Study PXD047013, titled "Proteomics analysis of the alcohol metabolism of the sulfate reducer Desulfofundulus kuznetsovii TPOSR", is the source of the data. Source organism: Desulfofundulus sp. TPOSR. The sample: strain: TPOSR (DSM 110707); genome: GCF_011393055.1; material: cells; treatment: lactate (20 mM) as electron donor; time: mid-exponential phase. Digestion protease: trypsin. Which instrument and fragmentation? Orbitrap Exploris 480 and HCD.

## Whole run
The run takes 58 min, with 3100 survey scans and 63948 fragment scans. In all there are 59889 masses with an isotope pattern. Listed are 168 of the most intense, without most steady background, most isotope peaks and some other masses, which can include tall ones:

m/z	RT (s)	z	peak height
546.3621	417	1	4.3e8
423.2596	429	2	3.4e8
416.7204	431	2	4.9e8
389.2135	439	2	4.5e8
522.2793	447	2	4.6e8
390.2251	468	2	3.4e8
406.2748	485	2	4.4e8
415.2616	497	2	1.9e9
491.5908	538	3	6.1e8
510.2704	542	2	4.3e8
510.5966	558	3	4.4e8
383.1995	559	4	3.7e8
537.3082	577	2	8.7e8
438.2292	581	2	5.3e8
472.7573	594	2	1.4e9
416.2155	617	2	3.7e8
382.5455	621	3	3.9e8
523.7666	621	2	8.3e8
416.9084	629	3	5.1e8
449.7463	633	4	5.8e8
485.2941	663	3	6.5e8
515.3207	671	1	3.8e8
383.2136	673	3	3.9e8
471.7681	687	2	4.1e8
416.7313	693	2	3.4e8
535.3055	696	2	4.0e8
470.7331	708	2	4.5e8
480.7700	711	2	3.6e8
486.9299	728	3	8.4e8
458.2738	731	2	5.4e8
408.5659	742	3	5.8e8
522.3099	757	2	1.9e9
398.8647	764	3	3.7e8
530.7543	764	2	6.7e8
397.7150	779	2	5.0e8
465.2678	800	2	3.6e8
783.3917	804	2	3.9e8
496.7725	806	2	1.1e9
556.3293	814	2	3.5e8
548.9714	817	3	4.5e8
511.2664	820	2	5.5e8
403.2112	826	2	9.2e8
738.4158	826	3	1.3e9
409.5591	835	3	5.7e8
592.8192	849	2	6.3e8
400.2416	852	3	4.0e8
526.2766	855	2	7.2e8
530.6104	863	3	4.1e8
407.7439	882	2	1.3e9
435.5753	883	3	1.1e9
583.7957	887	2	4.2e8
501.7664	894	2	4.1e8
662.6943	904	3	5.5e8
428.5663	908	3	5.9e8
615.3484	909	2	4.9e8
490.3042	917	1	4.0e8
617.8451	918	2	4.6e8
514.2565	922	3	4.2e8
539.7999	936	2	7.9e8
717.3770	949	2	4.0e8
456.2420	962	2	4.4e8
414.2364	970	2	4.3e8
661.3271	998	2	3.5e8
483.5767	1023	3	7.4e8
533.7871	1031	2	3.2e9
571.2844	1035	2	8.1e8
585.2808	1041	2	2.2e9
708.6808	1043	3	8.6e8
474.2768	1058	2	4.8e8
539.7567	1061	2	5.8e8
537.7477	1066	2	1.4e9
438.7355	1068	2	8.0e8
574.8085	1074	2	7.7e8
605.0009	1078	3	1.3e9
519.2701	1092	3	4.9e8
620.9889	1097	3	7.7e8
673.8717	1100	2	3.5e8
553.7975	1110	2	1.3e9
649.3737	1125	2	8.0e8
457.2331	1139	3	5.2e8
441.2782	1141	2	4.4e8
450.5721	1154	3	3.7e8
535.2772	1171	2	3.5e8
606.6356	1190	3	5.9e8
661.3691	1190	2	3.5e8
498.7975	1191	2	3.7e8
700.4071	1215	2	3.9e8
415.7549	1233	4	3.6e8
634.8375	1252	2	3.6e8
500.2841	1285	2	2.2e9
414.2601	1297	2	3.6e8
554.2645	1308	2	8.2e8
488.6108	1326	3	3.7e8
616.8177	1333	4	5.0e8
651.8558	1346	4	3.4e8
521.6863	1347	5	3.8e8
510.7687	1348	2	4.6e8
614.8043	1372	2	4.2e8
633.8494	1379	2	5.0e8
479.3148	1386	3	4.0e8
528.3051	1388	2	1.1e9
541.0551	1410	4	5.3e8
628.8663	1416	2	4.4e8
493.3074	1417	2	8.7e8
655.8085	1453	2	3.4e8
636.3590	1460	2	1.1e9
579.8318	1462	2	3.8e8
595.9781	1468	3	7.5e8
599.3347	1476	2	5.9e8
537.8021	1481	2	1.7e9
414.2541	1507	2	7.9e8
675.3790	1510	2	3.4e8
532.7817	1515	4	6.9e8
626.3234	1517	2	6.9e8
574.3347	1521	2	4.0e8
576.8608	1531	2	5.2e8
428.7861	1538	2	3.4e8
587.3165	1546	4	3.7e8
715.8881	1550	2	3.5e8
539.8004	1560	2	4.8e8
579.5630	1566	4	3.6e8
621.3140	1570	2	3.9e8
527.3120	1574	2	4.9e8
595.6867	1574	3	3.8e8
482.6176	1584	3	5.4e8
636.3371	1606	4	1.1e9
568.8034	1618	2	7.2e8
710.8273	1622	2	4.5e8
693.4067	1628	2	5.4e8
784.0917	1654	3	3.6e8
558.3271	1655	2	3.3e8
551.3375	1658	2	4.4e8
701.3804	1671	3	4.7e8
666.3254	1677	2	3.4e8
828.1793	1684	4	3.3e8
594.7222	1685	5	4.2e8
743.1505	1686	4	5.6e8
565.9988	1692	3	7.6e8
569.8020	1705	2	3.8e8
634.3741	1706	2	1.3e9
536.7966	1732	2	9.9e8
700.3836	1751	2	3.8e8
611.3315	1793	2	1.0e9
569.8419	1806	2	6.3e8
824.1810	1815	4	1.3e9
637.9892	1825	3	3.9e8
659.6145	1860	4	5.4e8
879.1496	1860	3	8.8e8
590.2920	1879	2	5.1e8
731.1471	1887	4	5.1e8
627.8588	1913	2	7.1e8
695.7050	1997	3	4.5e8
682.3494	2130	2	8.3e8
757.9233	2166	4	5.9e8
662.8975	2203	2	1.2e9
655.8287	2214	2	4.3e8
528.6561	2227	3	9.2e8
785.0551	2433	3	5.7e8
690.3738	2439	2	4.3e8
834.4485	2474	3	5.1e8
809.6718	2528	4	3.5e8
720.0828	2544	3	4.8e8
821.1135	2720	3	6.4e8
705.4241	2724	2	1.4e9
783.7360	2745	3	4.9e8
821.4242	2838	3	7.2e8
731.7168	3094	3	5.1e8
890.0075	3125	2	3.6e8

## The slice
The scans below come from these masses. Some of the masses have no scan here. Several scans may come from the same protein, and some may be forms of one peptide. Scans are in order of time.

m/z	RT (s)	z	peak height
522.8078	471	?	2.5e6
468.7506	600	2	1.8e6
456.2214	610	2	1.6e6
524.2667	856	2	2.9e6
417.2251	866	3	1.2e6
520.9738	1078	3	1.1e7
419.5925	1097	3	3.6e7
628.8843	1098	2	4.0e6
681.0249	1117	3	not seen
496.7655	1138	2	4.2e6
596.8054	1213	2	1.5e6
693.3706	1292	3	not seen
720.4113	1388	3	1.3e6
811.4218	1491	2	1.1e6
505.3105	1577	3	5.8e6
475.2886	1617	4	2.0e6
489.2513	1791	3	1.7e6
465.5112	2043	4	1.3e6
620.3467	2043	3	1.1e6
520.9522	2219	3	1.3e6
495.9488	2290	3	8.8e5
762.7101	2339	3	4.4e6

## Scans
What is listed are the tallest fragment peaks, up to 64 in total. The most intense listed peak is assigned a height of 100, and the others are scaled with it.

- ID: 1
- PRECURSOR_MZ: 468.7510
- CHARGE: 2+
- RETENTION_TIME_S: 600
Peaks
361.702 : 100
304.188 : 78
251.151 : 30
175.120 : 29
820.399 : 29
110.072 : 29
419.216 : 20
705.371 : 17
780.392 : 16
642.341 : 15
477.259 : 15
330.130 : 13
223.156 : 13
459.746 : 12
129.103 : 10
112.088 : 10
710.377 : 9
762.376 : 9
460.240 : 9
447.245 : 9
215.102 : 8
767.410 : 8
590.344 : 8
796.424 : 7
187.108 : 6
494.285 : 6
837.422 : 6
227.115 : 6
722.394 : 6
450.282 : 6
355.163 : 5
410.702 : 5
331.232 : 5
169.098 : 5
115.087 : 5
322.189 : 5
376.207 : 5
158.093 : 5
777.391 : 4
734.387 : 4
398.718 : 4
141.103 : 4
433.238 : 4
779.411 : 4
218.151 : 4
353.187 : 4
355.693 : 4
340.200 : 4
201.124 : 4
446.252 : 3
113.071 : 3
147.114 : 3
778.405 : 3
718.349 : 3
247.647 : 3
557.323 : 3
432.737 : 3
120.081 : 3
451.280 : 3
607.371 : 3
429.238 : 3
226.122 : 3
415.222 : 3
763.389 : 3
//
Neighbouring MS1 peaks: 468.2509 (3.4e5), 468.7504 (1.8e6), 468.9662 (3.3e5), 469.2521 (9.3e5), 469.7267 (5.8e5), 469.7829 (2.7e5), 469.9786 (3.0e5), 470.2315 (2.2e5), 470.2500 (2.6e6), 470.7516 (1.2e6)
Peak identities: no ion series assigned
Likeliest peptide: no reliable match

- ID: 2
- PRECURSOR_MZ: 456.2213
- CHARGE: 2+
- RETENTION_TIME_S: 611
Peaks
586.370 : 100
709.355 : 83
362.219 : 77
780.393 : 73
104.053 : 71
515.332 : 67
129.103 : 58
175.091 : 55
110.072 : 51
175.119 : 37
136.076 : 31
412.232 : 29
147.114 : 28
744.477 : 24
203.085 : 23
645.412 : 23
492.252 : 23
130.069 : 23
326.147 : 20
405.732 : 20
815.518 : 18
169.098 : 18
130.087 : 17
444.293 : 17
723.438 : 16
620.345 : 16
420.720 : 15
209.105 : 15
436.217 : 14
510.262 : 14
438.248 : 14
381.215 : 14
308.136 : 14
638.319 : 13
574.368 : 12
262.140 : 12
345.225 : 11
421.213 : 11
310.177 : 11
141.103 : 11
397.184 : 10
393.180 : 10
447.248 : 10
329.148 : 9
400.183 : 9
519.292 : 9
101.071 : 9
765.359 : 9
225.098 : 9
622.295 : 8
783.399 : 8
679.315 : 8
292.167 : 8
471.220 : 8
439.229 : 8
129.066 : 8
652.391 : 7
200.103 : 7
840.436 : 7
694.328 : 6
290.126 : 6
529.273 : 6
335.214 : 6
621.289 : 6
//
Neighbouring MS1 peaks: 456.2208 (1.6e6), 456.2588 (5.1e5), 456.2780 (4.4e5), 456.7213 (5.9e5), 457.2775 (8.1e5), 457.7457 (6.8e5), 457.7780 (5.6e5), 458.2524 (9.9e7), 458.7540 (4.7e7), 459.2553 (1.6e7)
Peak identities: 147.11 = y(1) +K | 310.18 = y(2) +Y | 381.22 = y(3) +A | 510.26 = y(4) +E | 638.32 = y(5) +Q | 709.36 = y(6) +A | 780.39 = y(7) +A | 203.09 = b(2) +MA | 129.10 = y(1)-H2O | 130.09 = y(1)-NH3 | 292.17 = y(2)-H2O | 492.25 = y(4)-H2O | 621.29 = y(5)-NH3 | 175.09 = a(2) | 329.15 = int. AQE | 400.18 = int. AAQE | 101.07 = immonium Q | 104.05 = immonium M | 136.08 = immonium Y
Likeliest peptide: MAAQEAYK
Estimated confidence: 99%
Other candidates: none found
Protein: Acetyl-CoA acyltransferase (SAMN02745219_02369, A0A1M6IMR6, Desulfofundulus thermosubterraneus)

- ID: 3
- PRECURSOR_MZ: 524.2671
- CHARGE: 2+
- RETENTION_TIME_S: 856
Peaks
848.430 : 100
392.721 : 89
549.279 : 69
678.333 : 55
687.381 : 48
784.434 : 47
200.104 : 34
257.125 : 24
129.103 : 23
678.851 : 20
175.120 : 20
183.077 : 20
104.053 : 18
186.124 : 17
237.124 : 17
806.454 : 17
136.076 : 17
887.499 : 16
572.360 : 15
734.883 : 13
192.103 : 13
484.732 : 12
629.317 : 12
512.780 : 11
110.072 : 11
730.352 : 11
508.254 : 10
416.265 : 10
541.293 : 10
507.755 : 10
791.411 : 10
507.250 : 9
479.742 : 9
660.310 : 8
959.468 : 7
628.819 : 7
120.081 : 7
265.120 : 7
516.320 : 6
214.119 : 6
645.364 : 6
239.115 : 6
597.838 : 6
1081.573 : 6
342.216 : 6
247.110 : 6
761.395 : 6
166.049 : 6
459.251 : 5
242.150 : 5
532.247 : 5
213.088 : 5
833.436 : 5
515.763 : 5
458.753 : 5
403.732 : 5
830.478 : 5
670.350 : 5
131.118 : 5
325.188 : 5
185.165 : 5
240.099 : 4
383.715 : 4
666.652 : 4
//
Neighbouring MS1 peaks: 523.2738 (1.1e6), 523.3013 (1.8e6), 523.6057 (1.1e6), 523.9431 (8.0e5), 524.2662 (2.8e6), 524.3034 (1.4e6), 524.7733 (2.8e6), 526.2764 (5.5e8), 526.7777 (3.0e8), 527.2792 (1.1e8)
Peak identities: 175.12 = y(1) +R | 549.28 = y(5) | 791.41 = y(7) +IE | 848.43 = y(8) +G | 200.10 = b(2) +AQ | 257.13 = b(3) +G | 660.31 = y(6)-H2O | 959.47 = y(9)-NH3 | 479.74 = y(9)-H2O^2 | 183.08 = b(2)-NH3 | 239.12 = b(3)-H2O | 240.10 = b(3)-NH3 | 136.08 = immonium Y
Likeliest peptide: AQGIEPYGGR
Estimated confidence: 99%
Other candidates: none found
Protein: Lysine--tRNA ligase (lysS, A0A1M6JXT7, Desulfofundulus thermosubterraneus)

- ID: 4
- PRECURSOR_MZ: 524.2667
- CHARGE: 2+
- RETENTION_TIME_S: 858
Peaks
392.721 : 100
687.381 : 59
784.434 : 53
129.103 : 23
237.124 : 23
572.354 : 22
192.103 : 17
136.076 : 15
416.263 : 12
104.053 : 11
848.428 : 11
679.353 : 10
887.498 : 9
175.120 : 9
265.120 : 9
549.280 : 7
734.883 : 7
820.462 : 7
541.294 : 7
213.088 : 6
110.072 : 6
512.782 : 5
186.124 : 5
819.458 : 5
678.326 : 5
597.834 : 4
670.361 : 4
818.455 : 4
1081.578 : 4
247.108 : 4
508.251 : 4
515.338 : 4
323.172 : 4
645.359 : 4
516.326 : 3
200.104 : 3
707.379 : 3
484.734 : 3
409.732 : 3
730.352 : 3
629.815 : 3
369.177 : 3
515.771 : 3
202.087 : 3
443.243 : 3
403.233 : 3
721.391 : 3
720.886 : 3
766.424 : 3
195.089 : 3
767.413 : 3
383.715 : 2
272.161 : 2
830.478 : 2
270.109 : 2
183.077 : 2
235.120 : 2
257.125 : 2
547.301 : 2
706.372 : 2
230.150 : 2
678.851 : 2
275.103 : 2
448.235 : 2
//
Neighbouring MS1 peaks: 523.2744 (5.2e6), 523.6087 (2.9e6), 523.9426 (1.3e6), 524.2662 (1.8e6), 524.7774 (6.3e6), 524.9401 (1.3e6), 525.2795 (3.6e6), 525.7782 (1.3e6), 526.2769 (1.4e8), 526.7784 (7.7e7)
Same precursor as scan 3 and at about the same time. Recurring here: scan 3's b(2), b(3), y(1), y(5) and y(8).
Peak identities: 175.12 = y(1) +R | 549.28 = y(5) | 678.33 = y(6) +E | 848.43 = y(8) +GI | 200.10 = b(2) +AQ | 257.13 = b(3) +G | 183.08 = b(2)-NH3 | 136.08 = immonium Y
Likeliest peptide: AQGIEPYGGR
Estimated confidence: 90%
Other candidates: none found
Protein: Lysine--tRNA ligase (lysS, A0A1M6JXT7, Desulfofundulus thermosubterraneus)

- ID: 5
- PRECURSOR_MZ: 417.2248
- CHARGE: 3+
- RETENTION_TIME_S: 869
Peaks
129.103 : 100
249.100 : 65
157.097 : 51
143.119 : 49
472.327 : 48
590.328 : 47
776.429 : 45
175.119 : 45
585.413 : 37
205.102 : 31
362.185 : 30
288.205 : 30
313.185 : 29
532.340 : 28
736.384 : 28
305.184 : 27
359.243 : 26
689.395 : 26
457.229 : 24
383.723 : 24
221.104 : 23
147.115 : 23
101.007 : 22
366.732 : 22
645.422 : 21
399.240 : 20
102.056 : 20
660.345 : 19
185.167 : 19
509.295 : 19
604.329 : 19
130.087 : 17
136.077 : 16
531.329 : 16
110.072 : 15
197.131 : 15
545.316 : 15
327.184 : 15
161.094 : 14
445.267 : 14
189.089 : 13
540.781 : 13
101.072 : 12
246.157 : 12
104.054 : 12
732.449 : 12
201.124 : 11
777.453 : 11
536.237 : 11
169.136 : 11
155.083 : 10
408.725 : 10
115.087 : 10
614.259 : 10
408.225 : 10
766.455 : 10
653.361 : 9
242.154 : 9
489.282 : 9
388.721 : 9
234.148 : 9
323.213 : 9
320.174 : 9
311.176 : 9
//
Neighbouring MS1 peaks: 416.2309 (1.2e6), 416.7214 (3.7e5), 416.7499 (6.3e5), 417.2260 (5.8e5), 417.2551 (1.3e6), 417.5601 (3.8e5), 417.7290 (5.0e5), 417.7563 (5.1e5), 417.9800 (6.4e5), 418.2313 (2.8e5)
Peak identities: 147.12 = y(1) +K | 489.28 = y(4) +GRE | 590.33 = y(5) +T | 689.40 = y(6) +V | 776.43 = y(7) +S | 388.72 = y(7)^2 | 445.27 = y(8)^2 +L | 509.30 = y(10)^2 +GA | 660.35 = b(7) | 129.10 = y(1)-H2O | 130.09 = y(1)-NH3 | 205.10 = a(2) | 102.06 = immonium E | 104.05 = immonium M
Likeliest peptide: TMGALSVTGREK
Estimated confidence: 99%
Other candidates: none found
Protein: Putrescine aminotransferase (SAMN02745219_02967, A0A1M6KTR8, Desulfofundulus thermosubterraneus)

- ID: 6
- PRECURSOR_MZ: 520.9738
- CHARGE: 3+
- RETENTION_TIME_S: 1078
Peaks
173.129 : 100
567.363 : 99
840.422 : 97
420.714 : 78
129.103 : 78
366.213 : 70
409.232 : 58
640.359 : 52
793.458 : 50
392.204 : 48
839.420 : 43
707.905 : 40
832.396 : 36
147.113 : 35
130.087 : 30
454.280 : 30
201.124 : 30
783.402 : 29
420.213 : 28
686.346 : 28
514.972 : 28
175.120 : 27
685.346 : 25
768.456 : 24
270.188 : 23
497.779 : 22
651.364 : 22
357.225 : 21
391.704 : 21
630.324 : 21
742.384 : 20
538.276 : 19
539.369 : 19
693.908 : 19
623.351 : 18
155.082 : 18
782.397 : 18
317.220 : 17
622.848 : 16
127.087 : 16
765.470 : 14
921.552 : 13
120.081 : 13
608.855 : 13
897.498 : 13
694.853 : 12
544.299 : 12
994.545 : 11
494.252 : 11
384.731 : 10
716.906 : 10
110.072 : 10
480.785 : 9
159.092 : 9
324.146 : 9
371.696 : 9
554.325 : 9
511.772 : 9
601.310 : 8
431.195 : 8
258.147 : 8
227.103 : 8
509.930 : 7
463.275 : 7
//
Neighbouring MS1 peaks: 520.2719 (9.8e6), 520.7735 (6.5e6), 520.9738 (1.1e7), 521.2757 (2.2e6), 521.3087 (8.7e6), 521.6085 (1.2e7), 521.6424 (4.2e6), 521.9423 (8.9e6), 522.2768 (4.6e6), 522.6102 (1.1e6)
Peak identities: 147.11 = y(1) +K | 317.22 = y(3) +GL | 640.36 = y(5) +WH | 768.46 = y(6) +K | 384.73 = y(6)^2 | 897.50 = y(7) +E | 994.55 = y(8) +P | 497.78 = y(8)^2 | 201.12 = b(2) +SL | 357.23 = b(3) +R | 454.28 = b(4) +P | 567.36 = b(5) +L | 793.46 = b(7) +PE | 921.55 = b(8) +K | 554.33 = b(9)^2 +W | 622.85 = b(10)^2 +H | 651.36 = b(11)^2 +G | 707.91 = b(12)^2 +L | 129.10 = y(1)-H2O | 130.09 = y(1)-NH3 | 173.13 = a(2) | 539.37 = a(5) | 765.47 = a(7) | 514.97 = precursor-H2O^3 | 227.10 = int. PE | 324.15 = int. WH | 494.25 = int. WHGL | 110.07 = immonium H | 159.09 = immonium W | 623.35 = b(10)^2 13C
Likeliest peptide: SLRPLPEKWHGLK
Estimated confidence: 99%
Other candidates: none found
Protein: a variant or close relative of Lysine--tRNA ligase (lysS, A0A1M6JXT7, Desulfofundulus thermosubterraneus)
Likely co-fragmented peptide: SLGPFEPHR, 2+, precursor 520.27. Ions: 175.12 = y(1) | 258.15 = b(3) | 409.23 = y(3) | 538.28 = y(4) | 685.35 = y(5) | 782.40 = y(6) | 839.42 = y(7)

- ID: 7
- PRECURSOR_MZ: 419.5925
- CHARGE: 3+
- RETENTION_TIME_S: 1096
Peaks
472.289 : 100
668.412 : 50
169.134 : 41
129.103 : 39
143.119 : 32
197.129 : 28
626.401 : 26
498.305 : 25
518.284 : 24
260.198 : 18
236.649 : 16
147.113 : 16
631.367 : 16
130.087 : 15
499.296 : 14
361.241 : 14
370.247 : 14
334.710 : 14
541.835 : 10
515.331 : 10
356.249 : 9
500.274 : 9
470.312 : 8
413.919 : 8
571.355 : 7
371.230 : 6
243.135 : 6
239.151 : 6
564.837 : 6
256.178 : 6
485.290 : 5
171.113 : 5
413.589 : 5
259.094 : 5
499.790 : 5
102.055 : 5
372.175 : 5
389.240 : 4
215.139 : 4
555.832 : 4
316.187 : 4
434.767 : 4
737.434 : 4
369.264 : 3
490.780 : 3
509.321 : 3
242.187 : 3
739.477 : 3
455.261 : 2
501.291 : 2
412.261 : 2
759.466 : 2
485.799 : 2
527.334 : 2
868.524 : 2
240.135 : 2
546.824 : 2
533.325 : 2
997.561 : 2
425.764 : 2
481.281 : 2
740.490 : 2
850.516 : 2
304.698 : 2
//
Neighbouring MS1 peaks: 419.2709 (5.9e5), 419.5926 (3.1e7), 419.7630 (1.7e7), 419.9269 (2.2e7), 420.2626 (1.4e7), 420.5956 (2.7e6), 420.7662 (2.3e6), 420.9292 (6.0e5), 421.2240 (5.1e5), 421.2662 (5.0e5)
Peak identities: 147.11 = y(1) +K | 260.20 = y(2) +L | 389.24 = y(3) +E | 518.28 = y(4) +E | 631.37 = y(5) +L | 316.19 = y(5)^2 | 759.47 = y(6) +K | 256.18 = b(2) +VR | 369.26 = b(3) +L | 498.31 = b(4) +E | 626.40 = b(5) +K | 739.48 = b(6) +L | 370.25 = b(6)^2 | 868.52 = b(7) +E | 434.77 = b(7)^2 | 997.56 = b(8) +E | 555.83 = b(9)^2 +L | 129.10 = y(1)-H2O | 130.09 = y(1)-NH3 | 242.19 = y(2)-H2O | 371.23 = y(3)-H2O | 500.27 = y(4)-H2O | 239.15 = b(2)-NH3 | 481.28 = b(4)-NH3 | 304.70 = b(5)-H2O^2 | 361.24 = b(6)-H2O^2 | 850.52 = b(7)-H2O | 425.76 = b(7)-H2O^2 | 490.78 = b(8)-NH3^2 | 546.82 = b(9)-H2O^2 | 470.31 = a(4) | 413.59 = precursor-H2O^3 | 413.92 = precursor-NH3^3 | 372.18 = int. LEE | 527.33 = int. RLEK | 102.06 = immonium E
Likeliest peptide: VRLEKLEELK
Estimated confidence: 99%
Other candidates: none found
Protein: Lysine--tRNA ligase (lysS, A0A1M6JXT7, Desulfofundulus thermosubterraneus)

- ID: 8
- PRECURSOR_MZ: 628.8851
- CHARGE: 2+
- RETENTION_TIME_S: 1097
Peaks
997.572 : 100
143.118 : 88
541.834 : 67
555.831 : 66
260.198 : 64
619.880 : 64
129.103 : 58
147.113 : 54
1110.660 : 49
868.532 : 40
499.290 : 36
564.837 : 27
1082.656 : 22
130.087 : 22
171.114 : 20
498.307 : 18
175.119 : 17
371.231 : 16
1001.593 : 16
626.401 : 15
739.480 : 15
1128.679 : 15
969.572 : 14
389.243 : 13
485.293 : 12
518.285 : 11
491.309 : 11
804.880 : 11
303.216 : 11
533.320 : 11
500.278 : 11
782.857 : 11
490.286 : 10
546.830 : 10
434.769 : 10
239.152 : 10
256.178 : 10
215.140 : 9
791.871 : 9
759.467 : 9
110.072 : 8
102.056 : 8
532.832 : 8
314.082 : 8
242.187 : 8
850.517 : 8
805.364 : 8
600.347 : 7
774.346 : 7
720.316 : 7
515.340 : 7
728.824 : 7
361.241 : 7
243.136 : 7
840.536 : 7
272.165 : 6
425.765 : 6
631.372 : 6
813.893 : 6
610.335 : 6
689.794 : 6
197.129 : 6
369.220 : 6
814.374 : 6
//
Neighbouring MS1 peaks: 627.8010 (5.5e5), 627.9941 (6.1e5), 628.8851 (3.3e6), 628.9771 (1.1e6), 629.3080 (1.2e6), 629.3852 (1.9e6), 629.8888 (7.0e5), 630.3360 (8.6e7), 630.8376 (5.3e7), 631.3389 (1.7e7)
The same neutral mass as scan 7, in a different charge state and at about the same time. Shared peaks include scan 7's b(8), b(9)^2, y(1), y(2), y(3), y(4), y(5) and y(6).
Peak identities: 147.11 = y(1) +K | 260.20 = y(2) +L | 389.24 = y(3) +E | 518.29 = y(4) +E | 631.37 = y(5) +L | 759.47 = y(6) +K | 1001.59 = y(8) +LE | 256.18 = b(2) +VR | 498.31 = b(4) +LE | 626.40 = b(5) +K | 739.48 = b(6) +L | 868.53 = b(7) +E | 434.77 = b(7)^2 | 997.57 = b(8) +E | 499.29 = b(8)^2 | 1110.66 = b(9) +L | 555.83 = b(9)^2 | 129.10 = y(1)-H2O | 130.09 = y(1)-NH3 | 242.19 = y(2)-H2O | 371.23 = y(3)-H2O | 500.28 = y(4)-H2O | 239.15 = b(2)-NH3 | 361.24 = b(6)-H2O^2 | 850.52 = b(7)-H2O | 425.77 = b(7)-H2O^2 | 490.29 = b(8)-H2O^2 | 546.83 = b(9)-H2O^2 | 840.54 = a(7) | 969.57 = a(8) | 1082.66 = a(9) | 619.88 = precursor-H2O^2 | 215.14 = int. LE-CO | 243.14 = int. LE | 102.06 = immonium E
Likeliest peptide: VRLEKLEELK
Estimated confidence: 99%
Other candidates: none found
Protein: Lysine--tRNA ligase (lysS, A0A1M6JXT7, Desulfofundulus thermosubterraneus)

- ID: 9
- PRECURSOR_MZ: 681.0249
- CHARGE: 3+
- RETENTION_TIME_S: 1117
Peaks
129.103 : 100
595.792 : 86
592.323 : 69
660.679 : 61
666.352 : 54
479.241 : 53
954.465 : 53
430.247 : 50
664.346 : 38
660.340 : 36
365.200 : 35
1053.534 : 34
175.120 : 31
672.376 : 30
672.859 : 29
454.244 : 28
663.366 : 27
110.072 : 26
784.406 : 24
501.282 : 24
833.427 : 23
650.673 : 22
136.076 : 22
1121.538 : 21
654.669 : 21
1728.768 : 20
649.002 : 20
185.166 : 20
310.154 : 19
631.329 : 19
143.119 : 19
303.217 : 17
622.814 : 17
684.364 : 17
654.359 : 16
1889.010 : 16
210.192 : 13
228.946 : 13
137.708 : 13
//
Peak identities: no ion series assigned
Likeliest peptide: not identified

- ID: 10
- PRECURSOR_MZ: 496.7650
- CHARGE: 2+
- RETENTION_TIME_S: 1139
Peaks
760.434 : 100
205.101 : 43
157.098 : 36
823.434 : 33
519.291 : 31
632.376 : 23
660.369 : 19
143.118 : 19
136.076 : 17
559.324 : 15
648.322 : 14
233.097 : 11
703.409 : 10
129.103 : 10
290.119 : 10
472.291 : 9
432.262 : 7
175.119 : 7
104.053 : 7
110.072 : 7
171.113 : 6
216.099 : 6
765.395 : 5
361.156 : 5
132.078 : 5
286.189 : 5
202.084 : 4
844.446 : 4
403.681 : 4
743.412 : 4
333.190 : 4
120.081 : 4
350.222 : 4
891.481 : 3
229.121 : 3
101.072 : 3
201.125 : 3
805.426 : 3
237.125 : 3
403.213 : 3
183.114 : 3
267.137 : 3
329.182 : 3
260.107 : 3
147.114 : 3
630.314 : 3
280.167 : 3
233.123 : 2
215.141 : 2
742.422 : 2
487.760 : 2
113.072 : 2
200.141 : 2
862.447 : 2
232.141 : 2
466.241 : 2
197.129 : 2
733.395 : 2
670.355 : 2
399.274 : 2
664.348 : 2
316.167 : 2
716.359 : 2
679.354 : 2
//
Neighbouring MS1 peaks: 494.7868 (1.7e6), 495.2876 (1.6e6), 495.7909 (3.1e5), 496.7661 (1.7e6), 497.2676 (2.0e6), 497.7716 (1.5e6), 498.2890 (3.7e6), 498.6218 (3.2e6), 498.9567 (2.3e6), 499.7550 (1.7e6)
Relative to scan 5, the neutral mass is about 257.14 Da lighter. Shifted by that mass: that scan's y(4) to 232.14 (y(2) here), y(5) to 333.19 (y(3) here), y(6) to 432.26 (y(4) here), y(7) to 519.29 (y(5) here).
Peak identities: 175.12 = y(1) +R | 232.14 = y(2) +G | 333.19 = y(3) +T | 432.26 = y(4) +V | 519.29 = y(5) +S | 632.38 = y(6) +L | 703.41 = y(7) +A | 760.43 = y(8) +G | 891.48 = y(9) +M | 233.10 = b(2) +TM | 290.12 = b(3) +G | 361.16 = b(4) +A | 316.17 = y(3)-NH3 | 742.42 = y(8)-H2O | 743.41 = y(8)-NH3 | 205.10 = a(2) | 487.76 = precursor-H2O^2 | 183.11 = int. LS-H2O | 201.13 = int. LS | 260.11 = int. MGA | 329.18 = int. GALS | 104.05 = immonium M
Likeliest peptide: TMGALSVTGR
Estimated confidence: 99%
Other candidates: none found
Protein: Putrescine aminotransferase (SAMN02745219_02967, A0A1M6KTR8, Desulfofundulus thermosubterraneus)

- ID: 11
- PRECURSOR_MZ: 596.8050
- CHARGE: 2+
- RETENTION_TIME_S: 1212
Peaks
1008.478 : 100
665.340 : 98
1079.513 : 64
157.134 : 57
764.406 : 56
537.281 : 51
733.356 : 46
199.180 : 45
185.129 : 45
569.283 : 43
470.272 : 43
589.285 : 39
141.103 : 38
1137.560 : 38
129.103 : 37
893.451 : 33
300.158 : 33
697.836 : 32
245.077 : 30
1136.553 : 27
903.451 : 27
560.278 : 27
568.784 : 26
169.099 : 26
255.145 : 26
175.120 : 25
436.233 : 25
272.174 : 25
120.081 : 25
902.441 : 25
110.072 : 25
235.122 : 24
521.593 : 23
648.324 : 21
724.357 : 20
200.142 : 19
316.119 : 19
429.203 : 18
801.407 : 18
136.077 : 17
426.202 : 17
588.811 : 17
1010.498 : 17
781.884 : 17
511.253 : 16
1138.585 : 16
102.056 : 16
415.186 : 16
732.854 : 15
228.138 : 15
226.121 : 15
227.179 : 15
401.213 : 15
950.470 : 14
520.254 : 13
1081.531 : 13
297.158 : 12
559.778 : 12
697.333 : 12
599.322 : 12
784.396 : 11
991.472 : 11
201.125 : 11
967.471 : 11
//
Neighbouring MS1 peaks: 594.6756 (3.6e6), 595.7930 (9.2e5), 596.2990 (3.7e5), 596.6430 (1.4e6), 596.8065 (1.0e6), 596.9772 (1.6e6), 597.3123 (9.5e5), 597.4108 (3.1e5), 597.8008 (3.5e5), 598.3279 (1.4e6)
Peak identities: 175.12 = y(1) +R | 436.23 = y(4) +GFG | 537.28 = y(5) +T | 665.34 = y(6) +Q | 764.41 = y(7) +V | 893.45 = y(8) +E | 1008.48 = y(9) +D | 1079.51 = y(10) +A | 185.13 = b(2) +IA | 300.16 = b(3) +D | 429.20 = b(4) +E | 520.25 = y(5)-NH3 | 157.13 = a(2) | 415.19 = int. ADEV | 102.06 = immonium E | 120.08 = immonium F
Likeliest peptide: IADEVQTGFGR
Estimated confidence: 99%
Other candidates: none found
Protein: Putrescine aminotransferase (SAMN02745219_02967, A0A1M6KTR8, Desulfofundulus thermosubterraneus)

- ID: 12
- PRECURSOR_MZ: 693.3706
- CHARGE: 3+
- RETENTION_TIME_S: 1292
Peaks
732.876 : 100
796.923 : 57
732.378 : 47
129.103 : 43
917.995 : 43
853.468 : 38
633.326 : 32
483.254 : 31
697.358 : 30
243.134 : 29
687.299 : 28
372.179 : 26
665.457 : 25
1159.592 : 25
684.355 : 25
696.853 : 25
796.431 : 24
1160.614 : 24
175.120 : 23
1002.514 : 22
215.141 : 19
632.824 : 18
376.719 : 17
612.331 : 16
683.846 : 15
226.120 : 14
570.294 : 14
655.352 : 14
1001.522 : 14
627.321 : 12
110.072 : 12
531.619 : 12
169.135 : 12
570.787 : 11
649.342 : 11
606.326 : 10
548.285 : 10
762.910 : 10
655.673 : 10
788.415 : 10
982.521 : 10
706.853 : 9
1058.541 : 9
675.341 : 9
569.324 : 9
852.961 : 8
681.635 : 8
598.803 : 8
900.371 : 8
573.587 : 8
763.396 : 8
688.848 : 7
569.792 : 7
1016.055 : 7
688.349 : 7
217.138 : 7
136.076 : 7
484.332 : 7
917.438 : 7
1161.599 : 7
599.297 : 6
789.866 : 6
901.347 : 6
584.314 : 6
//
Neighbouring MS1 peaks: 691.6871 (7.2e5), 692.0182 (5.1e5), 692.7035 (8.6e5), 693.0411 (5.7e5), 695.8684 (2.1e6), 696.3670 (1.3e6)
Peak identities: 175.12 = y(1) +R | 483.25 = y(8)^2 | 632.82 = y(11)^2 +GIE | 696.85 = y(12)^2 +Q | 732.38 = y(13)^2 +A | 796.43 = y(14)^2 +K | 852.96 = y(15)^2 +L | 243.13 = b(2) +LE | 372.18 = b(3) +E | 688.35 = y(6)-NH3 | 215.14 = a(2) | 136.08 = immonium Y | 633.33 = y(11)^2 13C | 697.36 = y(12)^2 13C | 732.88 = y(13)^2 13C | 853.47 = y(15)^2 13C
Likeliest peptide: LEELKAQGIEPYGGRYPR at M+2
Estimated confidence: 65%
Other candidates: LEELKAQ[+0.9840]GIEPYGGRYPR at M+1 - 25%
Deamidation and a 13C precursor both add about 1 Da.
Protein: Lysine--tRNA ligase (lysS, A0A1M6JXT7, Desulfofundulus thermosubterraneus)

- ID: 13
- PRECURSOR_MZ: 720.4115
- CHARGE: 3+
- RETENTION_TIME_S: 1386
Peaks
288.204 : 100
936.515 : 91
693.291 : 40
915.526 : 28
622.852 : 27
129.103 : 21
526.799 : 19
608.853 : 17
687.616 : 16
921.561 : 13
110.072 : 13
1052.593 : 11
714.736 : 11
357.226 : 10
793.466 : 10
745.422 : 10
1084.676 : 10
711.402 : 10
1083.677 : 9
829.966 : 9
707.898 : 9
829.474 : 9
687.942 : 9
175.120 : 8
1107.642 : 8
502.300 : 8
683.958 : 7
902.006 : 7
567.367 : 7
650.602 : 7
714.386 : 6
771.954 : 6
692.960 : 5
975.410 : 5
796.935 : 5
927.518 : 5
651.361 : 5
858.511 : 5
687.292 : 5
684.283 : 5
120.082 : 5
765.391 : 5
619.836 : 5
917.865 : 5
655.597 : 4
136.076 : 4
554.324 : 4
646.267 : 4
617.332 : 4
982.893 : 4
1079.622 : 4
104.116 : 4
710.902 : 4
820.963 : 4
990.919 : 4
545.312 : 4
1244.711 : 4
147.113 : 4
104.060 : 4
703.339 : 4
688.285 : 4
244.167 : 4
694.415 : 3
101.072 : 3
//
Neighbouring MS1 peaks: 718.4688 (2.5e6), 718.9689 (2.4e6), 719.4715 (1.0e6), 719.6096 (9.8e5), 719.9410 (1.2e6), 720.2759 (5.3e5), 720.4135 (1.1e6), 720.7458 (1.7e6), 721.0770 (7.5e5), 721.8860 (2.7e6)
Relative to scan 6, the neutral mass is about 598.31 Da heavier. Recurring here: scan 6's b(3), b(5), b(7), b(8), b(9)^2, b(10)^2, b(11)^2 and b(12)^2. Moved by the same mass, divided by the ion's charge: scan 6's y(1) to 745.42 (y(6) here), y(3) to 915.53 (y(8) here), y(8)^2 to 796.94 (y(13)^2 here).
Peak identities: 175.12 = y(1) +R | 288.20 = y(2) +L | 502.30 = y(4) +VD | 617.33 = y(5) +D | 745.42 = y(6) +K | 858.51 = y(7) +L | 915.53 = y(8) +G | 1052.59 = y(9) +H | 526.80 = y(9)^2 | 619.84 = y(10)^2 +W | 796.94 = y(13)^2 +PEK | 902.01 = y(15)^2 +PL | 357.23 = b(3) +SLR | 567.37 = b(5) +PL | 793.47 = b(7) +PE | 921.56 = b(8) +K | 1107.64 = b(9) +W | 554.32 = b(9)^2 | 1244.71 = b(10) +H | 622.85 = b(10)^2 | 651.36 = b(11)^2 +G | 707.90 = b(12)^2 +L | 771.95 = b(13)^2 +K | 829.47 = b(14)^2 +D | 936.52 = b(16)^2 +VD | 545.31 = b(9)-H2O^2 | 820.96 = b(14)-NH3^2 | 927.52 = b(16)-H2O^2 | 714.74 = precursor-NH3^3 | 110.07 = immonium H
Likeliest peptide: SLRPLPEKWHGLKDVDLR
Estimated confidence: 99%
Other candidates: none found
Protein: a variant or close relative of Lysine--tRNA ligase (lysS, A0A1M6JXT7, Desulfofundulus thermosubterraneus)

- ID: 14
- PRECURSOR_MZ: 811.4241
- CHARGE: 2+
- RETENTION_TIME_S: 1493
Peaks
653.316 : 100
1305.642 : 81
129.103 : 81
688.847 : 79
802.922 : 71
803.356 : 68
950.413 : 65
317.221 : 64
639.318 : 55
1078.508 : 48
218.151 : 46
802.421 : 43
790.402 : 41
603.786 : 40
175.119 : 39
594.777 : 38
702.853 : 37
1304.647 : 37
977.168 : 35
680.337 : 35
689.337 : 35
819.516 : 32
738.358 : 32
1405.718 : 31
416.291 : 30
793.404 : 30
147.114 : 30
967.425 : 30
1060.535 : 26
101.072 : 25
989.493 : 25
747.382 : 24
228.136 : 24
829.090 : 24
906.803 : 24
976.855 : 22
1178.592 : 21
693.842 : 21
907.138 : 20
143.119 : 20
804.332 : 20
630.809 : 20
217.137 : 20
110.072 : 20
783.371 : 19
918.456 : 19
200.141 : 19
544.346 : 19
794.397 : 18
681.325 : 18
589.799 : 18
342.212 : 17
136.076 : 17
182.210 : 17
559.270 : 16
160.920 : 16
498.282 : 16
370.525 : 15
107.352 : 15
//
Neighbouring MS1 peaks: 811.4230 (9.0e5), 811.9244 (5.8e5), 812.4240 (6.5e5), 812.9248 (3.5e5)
Peak identities: 147.11 = y(1) +K | 218.15 = y(2) +A | 317.22 = y(3) +V | 416.29 = y(4) +V | 544.35 = y(5) +Q | 819.52 = y(7) +FK | 559.27 = b(4) | 950.41 = b(7) +EDF | 1078.51 = b(8) +K | 603.79 = b(9)^2 +Q | 1305.64 = b(10) +V | 653.32 = b(10)^2 | 702.85 = b(11)^2 +V | 738.36 = b(12)^2 +A | 129.10 = y(1)-H2O | 200.14 = y(2)-H2O | 594.78 = b(9)-H2O^2 | 693.84 = b(11)-H2O^2 | 802.42 = precursor-H2O^2 | 802.92 = precursor-NH3^2 | 228.14 = int. QV | 101.07 = immonium Q
Likeliest peptide: RDTWEDFKQVVAK
Estimated confidence: 99%
Other candidates: none found
Protein: Type-4 uracil-DNA glycosylase (GFC01_14770, A0A6N7IVF1, Desulfofundulus thermobenzoicus)

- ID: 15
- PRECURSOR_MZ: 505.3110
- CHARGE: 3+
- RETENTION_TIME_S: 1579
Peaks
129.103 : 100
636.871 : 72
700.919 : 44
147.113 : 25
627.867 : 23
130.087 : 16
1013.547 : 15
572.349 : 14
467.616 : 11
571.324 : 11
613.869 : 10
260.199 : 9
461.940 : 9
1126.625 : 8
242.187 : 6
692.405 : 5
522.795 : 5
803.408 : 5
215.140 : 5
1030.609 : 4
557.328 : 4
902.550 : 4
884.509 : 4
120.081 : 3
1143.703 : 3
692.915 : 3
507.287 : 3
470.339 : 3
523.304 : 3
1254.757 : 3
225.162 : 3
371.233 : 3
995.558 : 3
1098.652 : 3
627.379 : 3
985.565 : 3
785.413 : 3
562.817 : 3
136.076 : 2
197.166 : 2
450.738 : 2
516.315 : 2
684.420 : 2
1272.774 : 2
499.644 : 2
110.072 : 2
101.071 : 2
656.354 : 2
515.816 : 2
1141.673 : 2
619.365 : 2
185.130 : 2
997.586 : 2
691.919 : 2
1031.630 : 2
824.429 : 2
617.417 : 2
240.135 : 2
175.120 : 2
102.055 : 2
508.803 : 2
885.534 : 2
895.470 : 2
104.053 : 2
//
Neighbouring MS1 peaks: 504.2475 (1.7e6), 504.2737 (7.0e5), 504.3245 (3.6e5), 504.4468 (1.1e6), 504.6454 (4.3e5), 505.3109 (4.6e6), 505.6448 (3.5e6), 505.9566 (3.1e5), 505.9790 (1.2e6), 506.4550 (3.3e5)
Peak identities: 147.11 = y(1) +K | 260.20 = y(2) +L | 470.34 = y(4) +PL | 902.55 = y(7) +ERF | 1030.61 = y(8) +Q | 1143.70 = y(9) +L | 572.35 = y(9)^2 | 636.87 = y(10)^2 +E | 700.92 = y(11)^2 +K | 467.62 = y(11)^3 | 242.19 = b(2) +LK | 371.23 = b(3) +E | 522.80 = b(8)^2 | 571.32 = b(9)^2 +P | 627.87 = b(10)^2 +L | 129.10 = y(1)-H2O | 130.09 = y(1)-NH3 | 691.92 = y(11)-H2O^2 | 692.41 = y(11)-NH3^2 | 225.16 = b(2)-NH3 | 562.82 = b(9)-NH3^2 | 101.07 = immonium Q | 102.06 = immonium E | 120.08 = immonium F
Likeliest peptide: LKELQERFPLLK
Estimated confidence: 99%
Other candidates: none found
Protein: Putrescine aminotransferase (SAMN02745219_02967, A0A1M6KTR8, Desulfofundulus thermosubterraneus)

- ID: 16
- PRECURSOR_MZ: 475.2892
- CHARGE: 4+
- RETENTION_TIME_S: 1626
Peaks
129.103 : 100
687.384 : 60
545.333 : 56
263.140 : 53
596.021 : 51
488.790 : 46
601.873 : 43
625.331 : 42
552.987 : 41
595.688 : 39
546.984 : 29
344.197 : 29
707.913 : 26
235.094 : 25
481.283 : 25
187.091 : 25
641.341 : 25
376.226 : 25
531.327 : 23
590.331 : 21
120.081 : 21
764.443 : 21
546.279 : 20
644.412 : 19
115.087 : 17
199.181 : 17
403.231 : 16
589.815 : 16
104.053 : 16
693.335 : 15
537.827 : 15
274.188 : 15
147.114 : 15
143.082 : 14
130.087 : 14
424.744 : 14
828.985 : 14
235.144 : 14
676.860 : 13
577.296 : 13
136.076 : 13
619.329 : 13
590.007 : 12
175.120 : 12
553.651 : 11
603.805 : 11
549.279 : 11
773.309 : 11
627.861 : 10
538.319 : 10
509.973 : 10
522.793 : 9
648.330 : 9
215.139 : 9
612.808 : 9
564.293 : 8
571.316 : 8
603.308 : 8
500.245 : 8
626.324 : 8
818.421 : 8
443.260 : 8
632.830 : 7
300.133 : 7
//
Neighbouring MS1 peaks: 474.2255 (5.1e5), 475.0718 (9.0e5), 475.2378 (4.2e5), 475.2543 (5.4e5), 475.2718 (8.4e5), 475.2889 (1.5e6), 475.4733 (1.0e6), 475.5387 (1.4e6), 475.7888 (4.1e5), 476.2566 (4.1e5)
Relative to scan 15, this peptide measures about 384.22 Da heavier. Recurring here: that scan's b(8)^2, b(9)^2 and b(10)^2. Moved by the same mass, divided by the ion's charge: that scan's y(1) to 531.33 (y(4) here), y(2) to 644.41 (y(5) here), y(10)^2 to 828.99 (y(13)^2 here), y(11)^3 to 595.69 (y(14)^3 here).
Peak identities: 175.12 = y(1) +R | 274.19 = y(2) +V | 403.23 = y(3) +E | 531.33 = y(4) +K | 644.41 = y(5) +L | 707.91 = y(11)^2 | 509.97 = y(12)^3 +L | 828.99 = y(13)^2 +E | 552.99 = y(13)^3 | 595.69 = y(14)^3 +K | 522.79 = b(8)^2 | 571.32 = b(9)^2 +P | 627.86 = b(10)^2 +L | 120.08 = immonium F | 596.02 = y(14)^3 13C
Likeliest peptide: LKELQERFPLLKEVR
Estimated confidence: 99%
Other candidates: none found
Protein: Putrescine aminotransferase (SAMN02745219_02967, A0A1M6KTR8, Desulfofundulus thermosubterraneus)

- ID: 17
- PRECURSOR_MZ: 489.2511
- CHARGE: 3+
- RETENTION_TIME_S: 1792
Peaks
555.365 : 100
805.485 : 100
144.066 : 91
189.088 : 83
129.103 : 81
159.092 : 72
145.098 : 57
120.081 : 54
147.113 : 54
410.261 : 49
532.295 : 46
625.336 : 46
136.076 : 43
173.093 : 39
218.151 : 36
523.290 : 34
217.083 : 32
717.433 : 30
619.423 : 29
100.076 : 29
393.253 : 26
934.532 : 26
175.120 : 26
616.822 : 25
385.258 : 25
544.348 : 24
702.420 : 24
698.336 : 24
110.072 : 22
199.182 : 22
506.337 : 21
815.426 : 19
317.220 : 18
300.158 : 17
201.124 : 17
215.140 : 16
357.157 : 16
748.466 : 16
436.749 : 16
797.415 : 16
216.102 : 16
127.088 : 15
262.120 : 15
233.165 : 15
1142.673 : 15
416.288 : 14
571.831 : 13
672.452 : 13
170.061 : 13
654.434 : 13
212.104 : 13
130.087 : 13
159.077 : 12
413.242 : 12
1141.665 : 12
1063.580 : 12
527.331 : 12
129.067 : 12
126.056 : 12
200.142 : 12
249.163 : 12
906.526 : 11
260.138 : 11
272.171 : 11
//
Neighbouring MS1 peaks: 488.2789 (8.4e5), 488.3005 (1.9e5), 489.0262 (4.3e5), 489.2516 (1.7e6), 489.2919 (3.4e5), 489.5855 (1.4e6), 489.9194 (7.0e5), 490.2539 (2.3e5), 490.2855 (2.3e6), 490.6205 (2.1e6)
Compared with scan 14, this peptide measures about 156.10 Da lighter. The peaks in common include scan 14's y(1), y(2), y(3), y(4) and y(5).
Peak identities: 147.11 = y(1) +K | 218.15 = y(2) +A | 317.22 = y(3) +V | 416.29 = y(4) +V | 544.35 = y(5) +Q | 410.26 = y(7)^2 +FK | 934.53 = y(8) +D | 1063.58 = y(9) +E | 532.30 = y(9)^2 | 625.34 = y(10)^2 +W | 217.08 = b(2) +DT | 129.10 = y(1)-H2O | 130.09 = y(1)-NH3 | 200.14 = y(2)-H2O | 201.12 = y(2)-NH3 | 523.29 = y(9)-H2O^2 | 616.82 = y(10)-NH3^2 | 189.09 = a(2) | 120.08 = immonium F | 159.09 = immonium W
Likeliest peptide: DTWEDFKQVVAK
Estimated confidence: 99%
Other candidates: none found
Protein: Type-4 uracil-DNA glycosylase (GFC01_14770, A0A6N7IVF1, Desulfofundulus thermobenzoicus)

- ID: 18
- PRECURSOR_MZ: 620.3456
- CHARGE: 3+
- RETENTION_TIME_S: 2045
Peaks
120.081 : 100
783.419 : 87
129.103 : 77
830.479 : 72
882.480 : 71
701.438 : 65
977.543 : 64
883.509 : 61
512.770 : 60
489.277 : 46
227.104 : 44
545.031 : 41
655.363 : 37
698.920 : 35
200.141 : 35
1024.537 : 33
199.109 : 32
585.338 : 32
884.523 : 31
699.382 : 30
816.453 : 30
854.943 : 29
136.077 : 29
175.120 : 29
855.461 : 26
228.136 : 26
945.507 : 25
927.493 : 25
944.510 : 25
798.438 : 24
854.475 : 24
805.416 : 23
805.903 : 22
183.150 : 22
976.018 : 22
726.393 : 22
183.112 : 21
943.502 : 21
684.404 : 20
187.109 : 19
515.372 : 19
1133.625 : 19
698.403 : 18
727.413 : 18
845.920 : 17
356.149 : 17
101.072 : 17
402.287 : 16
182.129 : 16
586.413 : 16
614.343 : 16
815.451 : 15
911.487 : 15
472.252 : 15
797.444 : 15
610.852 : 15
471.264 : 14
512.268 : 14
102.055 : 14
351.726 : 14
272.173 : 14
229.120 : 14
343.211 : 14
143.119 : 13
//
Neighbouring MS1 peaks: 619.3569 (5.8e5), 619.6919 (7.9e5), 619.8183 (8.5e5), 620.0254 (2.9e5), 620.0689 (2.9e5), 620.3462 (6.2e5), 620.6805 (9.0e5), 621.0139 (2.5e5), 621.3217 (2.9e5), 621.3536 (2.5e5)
Peak identities: 175.12 = y(1) +R | 402.29 = y(3) +KV | 515.37 = y(4) +L | 586.41 = y(5) +A | 701.44 = y(6) +D | 830.48 = y(7) +E | 977.54 = y(8) +F | 489.28 = y(8)^2 | 1133.63 = y(10) +GV | 655.36 = b(6) | 726.39 = b(7) +A | 783.42 = b(8) +G | 882.48 = b(9) +V | 684.40 = y(6)-NH3 | 698.40 = a(7) | 614.34 = precursor-H2O^3 | 102.06 = immonium E | 120.08 = immonium F
Likeliest peptide: AARNELAGVFEDALKVR
Estimated confidence: 99%
Other candidates: none found
Protein: UPF0235 protein SAMN02745219_00670 (SAMN02745219_00670, A0A1M6CG85, Desulfofundulus thermosubterraneus)
Likely co-fragmented peptide: QVFSPIIKQMVIEAPR, 3+, precursor 619.36. Ions: 228.14 = b(2) | 272.17 = y(2) | 343.21 = y(3) | 472.25 = y(4) | 585.34 = y(5) | 815.45 = y(7)

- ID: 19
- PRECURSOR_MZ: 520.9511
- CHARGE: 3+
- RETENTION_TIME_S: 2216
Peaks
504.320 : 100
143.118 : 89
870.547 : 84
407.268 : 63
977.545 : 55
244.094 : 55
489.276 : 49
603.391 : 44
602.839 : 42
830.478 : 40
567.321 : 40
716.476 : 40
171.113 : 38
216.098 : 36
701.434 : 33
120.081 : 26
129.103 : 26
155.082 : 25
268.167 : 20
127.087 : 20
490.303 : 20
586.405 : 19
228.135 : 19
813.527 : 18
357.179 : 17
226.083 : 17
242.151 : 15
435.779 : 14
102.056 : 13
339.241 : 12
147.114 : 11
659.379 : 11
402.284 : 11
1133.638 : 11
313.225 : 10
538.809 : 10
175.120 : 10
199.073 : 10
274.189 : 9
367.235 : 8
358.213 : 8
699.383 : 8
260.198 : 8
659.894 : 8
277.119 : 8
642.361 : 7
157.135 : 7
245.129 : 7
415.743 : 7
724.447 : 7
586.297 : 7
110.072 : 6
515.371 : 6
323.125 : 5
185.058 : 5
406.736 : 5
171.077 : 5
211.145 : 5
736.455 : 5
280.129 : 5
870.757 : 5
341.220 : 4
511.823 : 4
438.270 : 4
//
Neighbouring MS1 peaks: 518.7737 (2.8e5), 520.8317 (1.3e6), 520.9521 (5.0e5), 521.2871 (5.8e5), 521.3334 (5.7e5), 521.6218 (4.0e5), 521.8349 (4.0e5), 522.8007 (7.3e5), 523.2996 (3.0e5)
Compared with scan 18, this peptide measures about 298.18 Da lighter. Shared peaks include that scan's y(3), y(4), y(5), y(6), y(7), y(8), y(8)^2 and y(10). Moved by the same mass: scan 18's b(6) to 357.18 (b(3) here).
Peak identities: 175.12 = y(1) +R | 274.19 = y(2) +V | 402.28 = y(3) +K | 515.37 = y(4) +L | 586.41 = y(5) +A | 701.43 = y(6) +D | 830.48 = y(7) +E | 415.74 = y(7)^2 | 977.55 = y(8) +F | 489.28 = y(8)^2 | 538.81 = y(9)^2 +V | 1133.64 = y(10) +G | 567.32 = y(10)^2 | 602.84 = y(11)^2 +A | 659.38 = y(12)^2 +L | 244.09 = b(2) +NE | 357.18 = b(3) +L | 406.74 = y(7)-H2O^2 | 226.08 = b(2)-H2O | 216.10 = a(2) | 242.15 = int. LAG | 313.23 = int. ALK | 341.22 = int. LAGV | 102.06 = immonium E | 120.08 = immonium F
Likeliest peptide: NELAGVFEDALKVR
Estimated confidence: 99%
Other candidates: none found
Protein: UPF0235 protein SAMN02745219_00670 (SAMN02745219_00670, A0A1M6CG85, Desulfofundulus thermosubterraneus)
Likely co-fragmented peptide: AVGPLVPFLK, 2+, precursor 520.83. Ions: 147.11 = y(1) | 171.11 = b(2) | 228.14 = b(3) | 260.20 = y(2) | 407.27 = y(3) | 438.27 = b(5) | 504.32 = y(4) | 603.39 = y(5) | 716.48 = y(6) | 813.53 = y(7) | 870.55 = y(8)

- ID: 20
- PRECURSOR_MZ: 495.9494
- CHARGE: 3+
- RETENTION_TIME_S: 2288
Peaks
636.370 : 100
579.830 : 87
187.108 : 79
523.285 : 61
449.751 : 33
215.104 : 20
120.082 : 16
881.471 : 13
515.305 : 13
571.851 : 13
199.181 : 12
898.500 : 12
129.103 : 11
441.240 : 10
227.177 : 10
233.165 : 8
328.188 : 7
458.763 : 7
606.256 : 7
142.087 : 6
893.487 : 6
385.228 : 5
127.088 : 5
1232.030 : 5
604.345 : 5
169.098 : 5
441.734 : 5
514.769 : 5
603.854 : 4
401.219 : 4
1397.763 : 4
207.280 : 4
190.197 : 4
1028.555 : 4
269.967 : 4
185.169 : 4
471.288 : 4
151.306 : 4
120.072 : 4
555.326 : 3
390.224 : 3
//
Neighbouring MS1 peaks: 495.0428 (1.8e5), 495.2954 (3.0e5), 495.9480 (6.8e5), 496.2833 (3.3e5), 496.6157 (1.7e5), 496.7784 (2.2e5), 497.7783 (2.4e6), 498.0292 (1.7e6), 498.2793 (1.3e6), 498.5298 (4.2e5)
Peak identities: 401.22 = y(3) +PRE | 898.50 = y(7) | 449.75 = y(7)^2 | 523.29 = y(8)^2 +F | 579.83 = y(9)^2 +L | 636.37 = y(10)^2 +I | 215.10 = b(2) +DV | 328.19 = b(3) +I | 881.47 = y(7)-NH3 | 441.24 = y(7)-NH3^2 | 514.77 = y(8)-NH3^2 | 187.11 = a(2) | 199.18 = int. IL-CO | 227.18 = int. IL | 120.08 = immonium F
Likeliest peptide: DVILFPLMRPRE
Estimated confidence: 90%
Other candidates: none found
Protein: a variant or close relative of Lysine--tRNA ligase (lysS, A0A1M6JXT7, Desulfofundulus thermosubterraneus)

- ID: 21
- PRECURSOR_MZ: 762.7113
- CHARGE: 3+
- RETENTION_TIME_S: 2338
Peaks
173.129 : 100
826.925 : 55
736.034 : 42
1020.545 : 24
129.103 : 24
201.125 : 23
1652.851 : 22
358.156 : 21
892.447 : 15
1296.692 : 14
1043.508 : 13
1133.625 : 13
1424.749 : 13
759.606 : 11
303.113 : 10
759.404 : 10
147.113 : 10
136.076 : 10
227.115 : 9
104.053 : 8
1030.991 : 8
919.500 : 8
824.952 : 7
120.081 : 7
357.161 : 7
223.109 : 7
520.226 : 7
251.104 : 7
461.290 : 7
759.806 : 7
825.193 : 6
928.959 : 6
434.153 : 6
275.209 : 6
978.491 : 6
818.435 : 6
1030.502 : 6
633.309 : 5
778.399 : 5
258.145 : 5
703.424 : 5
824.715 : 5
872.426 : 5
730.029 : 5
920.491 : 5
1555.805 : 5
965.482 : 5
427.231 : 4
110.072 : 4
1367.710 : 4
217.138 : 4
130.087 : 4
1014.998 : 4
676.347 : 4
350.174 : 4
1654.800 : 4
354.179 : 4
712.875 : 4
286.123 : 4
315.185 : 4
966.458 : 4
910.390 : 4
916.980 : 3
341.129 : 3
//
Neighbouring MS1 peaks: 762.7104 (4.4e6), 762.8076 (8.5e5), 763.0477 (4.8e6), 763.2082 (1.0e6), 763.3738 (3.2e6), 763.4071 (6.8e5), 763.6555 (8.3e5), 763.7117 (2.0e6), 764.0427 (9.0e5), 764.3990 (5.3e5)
Peak identities: 147.11 = y(1) +K | 275.21 = y(2) +K | 461.29 = y(3) +W | 703.42 = y(5) +EI | 818.44 = y(6) +D | 919.50 = y(7) +T | 1020.55 = y(8) +T | 1133.63 = y(9) +I | 1296.69 = y(10) +Y | 1367.71 = y(11) +A | 1424.75 = y(12) +G | 712.88 = y(12)^2 | 1015.00 = y(18)^2 | 1043.51 = y(19)^2 +G | 201.13 = b(2) +SL | 258.15 = b(3) +G | 129.10 = y(1)-H2O | 130.09 = y(1)-NH3 | 354.18 = b(5)-H2O | 173.13 = a(2) | 315.19 = int. WK | 104.05 = immonium M | 136.08 = immonium Y
Likeliest peptide: SLGGGM[+15.9949]M[+15.9949]PVGAYITTDEIWKK
Estimated confidence: 99%
Other candidates: none found
Protein: Putrescine aminotransferase (SAMN02745219_02967, A0A1M6KTR8, Desulfofundulus thermosubterraneus)

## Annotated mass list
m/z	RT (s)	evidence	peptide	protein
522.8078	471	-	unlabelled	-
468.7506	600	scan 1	unlabelled	-
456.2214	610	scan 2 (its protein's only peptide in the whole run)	MAAQEAYK	Acetyl-CoA acyltransferase (A0A1M6IMR6) (rests on one peptide)
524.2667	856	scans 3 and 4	AQGIEPYGGR	lysS
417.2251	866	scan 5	TMGALSVTGREK	Putrescine aminotransferase (A0A1M6KTR8)
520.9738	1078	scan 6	SLRPLPEKWHGLK	a variant or close relative of lysS
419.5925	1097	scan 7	VRLEKLEELK	lysS
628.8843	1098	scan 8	VRLEKLEELK	lysS
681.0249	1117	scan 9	unlabelled	-
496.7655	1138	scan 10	TMGALSVTGR	Putrescine aminotransferase (A0A1M6KTR8)
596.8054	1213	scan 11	IADEVQTGFGR	Putrescine aminotransferase (A0A1M6KTR8)
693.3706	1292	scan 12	LEELKAQGIEPYGGRYPR at M+2 (uncertain)	lysS
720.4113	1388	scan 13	SLRPLPEKWHGLKDVDLR	a variant or close relative of lysS
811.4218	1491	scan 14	RDTWEDFKQVVAK	Type-4 uracil-DNA glycosylase (A0A6N7IVF1)
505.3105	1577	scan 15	LKELQERFPLLK	Putrescine aminotransferase (A0A1M6KTR8)
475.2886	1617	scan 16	LKELQERFPLLKEVR	Putrescine aminotransferase (A0A1M6KTR8)
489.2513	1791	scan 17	DTWEDFKQVVAK	Type-4 uracil-DNA glycosylase (A0A6N7IVF1)
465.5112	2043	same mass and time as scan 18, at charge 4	AARNELAGVFEDALKVR	UPF0235 protein SAMN02745219_00670 (A0A1M6CG85)
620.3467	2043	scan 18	AARNELAGVFEDALKVR	UPF0235 protein SAMN02745219_00670 (A0A1M6CG85)
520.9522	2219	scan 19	NELAGVFEDALKVR	UPF0235 protein SAMN02745219_00670 (A0A1M6CG85)
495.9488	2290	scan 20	DVILFPLMRPRE	a variant or close relative of lysS
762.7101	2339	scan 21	SLGGGM[+15.9949]M[+15.9949]PVGAYITTDEIWKK	Putrescine aminotransferase (A0A1M6KTR8)

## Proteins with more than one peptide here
- Scans 3, 4, 6, 7, 8, 12, 13 and 20: 6 peptides of Lysine--tRNA ligase (lysS, A0A1M6JXT7, Desulfofundulus thermosubterraneus) or of its close relatives.
- Scans 5, 10, 11, 15, 16 and 21: 6 peptides of Putrescine aminotransferase (SAMN02745219_02967, A0A1M6KTR8, Desulfofundulus thermosubterraneus). These scans cover residues 166-177, 246-256, 278-298 and 350-364 of its 472 residues.
- Scans 14 and 17: 2 peptides of Type-4 uracil-DNA glycosylase (GFC01_14770, A0A6N7IVF1, Desulfofundulus thermobenzoicus). These scans cover residues 186-198 of its 212 residues.
- Scans 18 and 19: 2 peptides of UPF0235 protein SAMN02745219_00670 (SAMN02745219_00670, A0A1M6CG85, Desulfofundulus thermosubterraneus). These scans cover residues 21-37 of its 97 residues.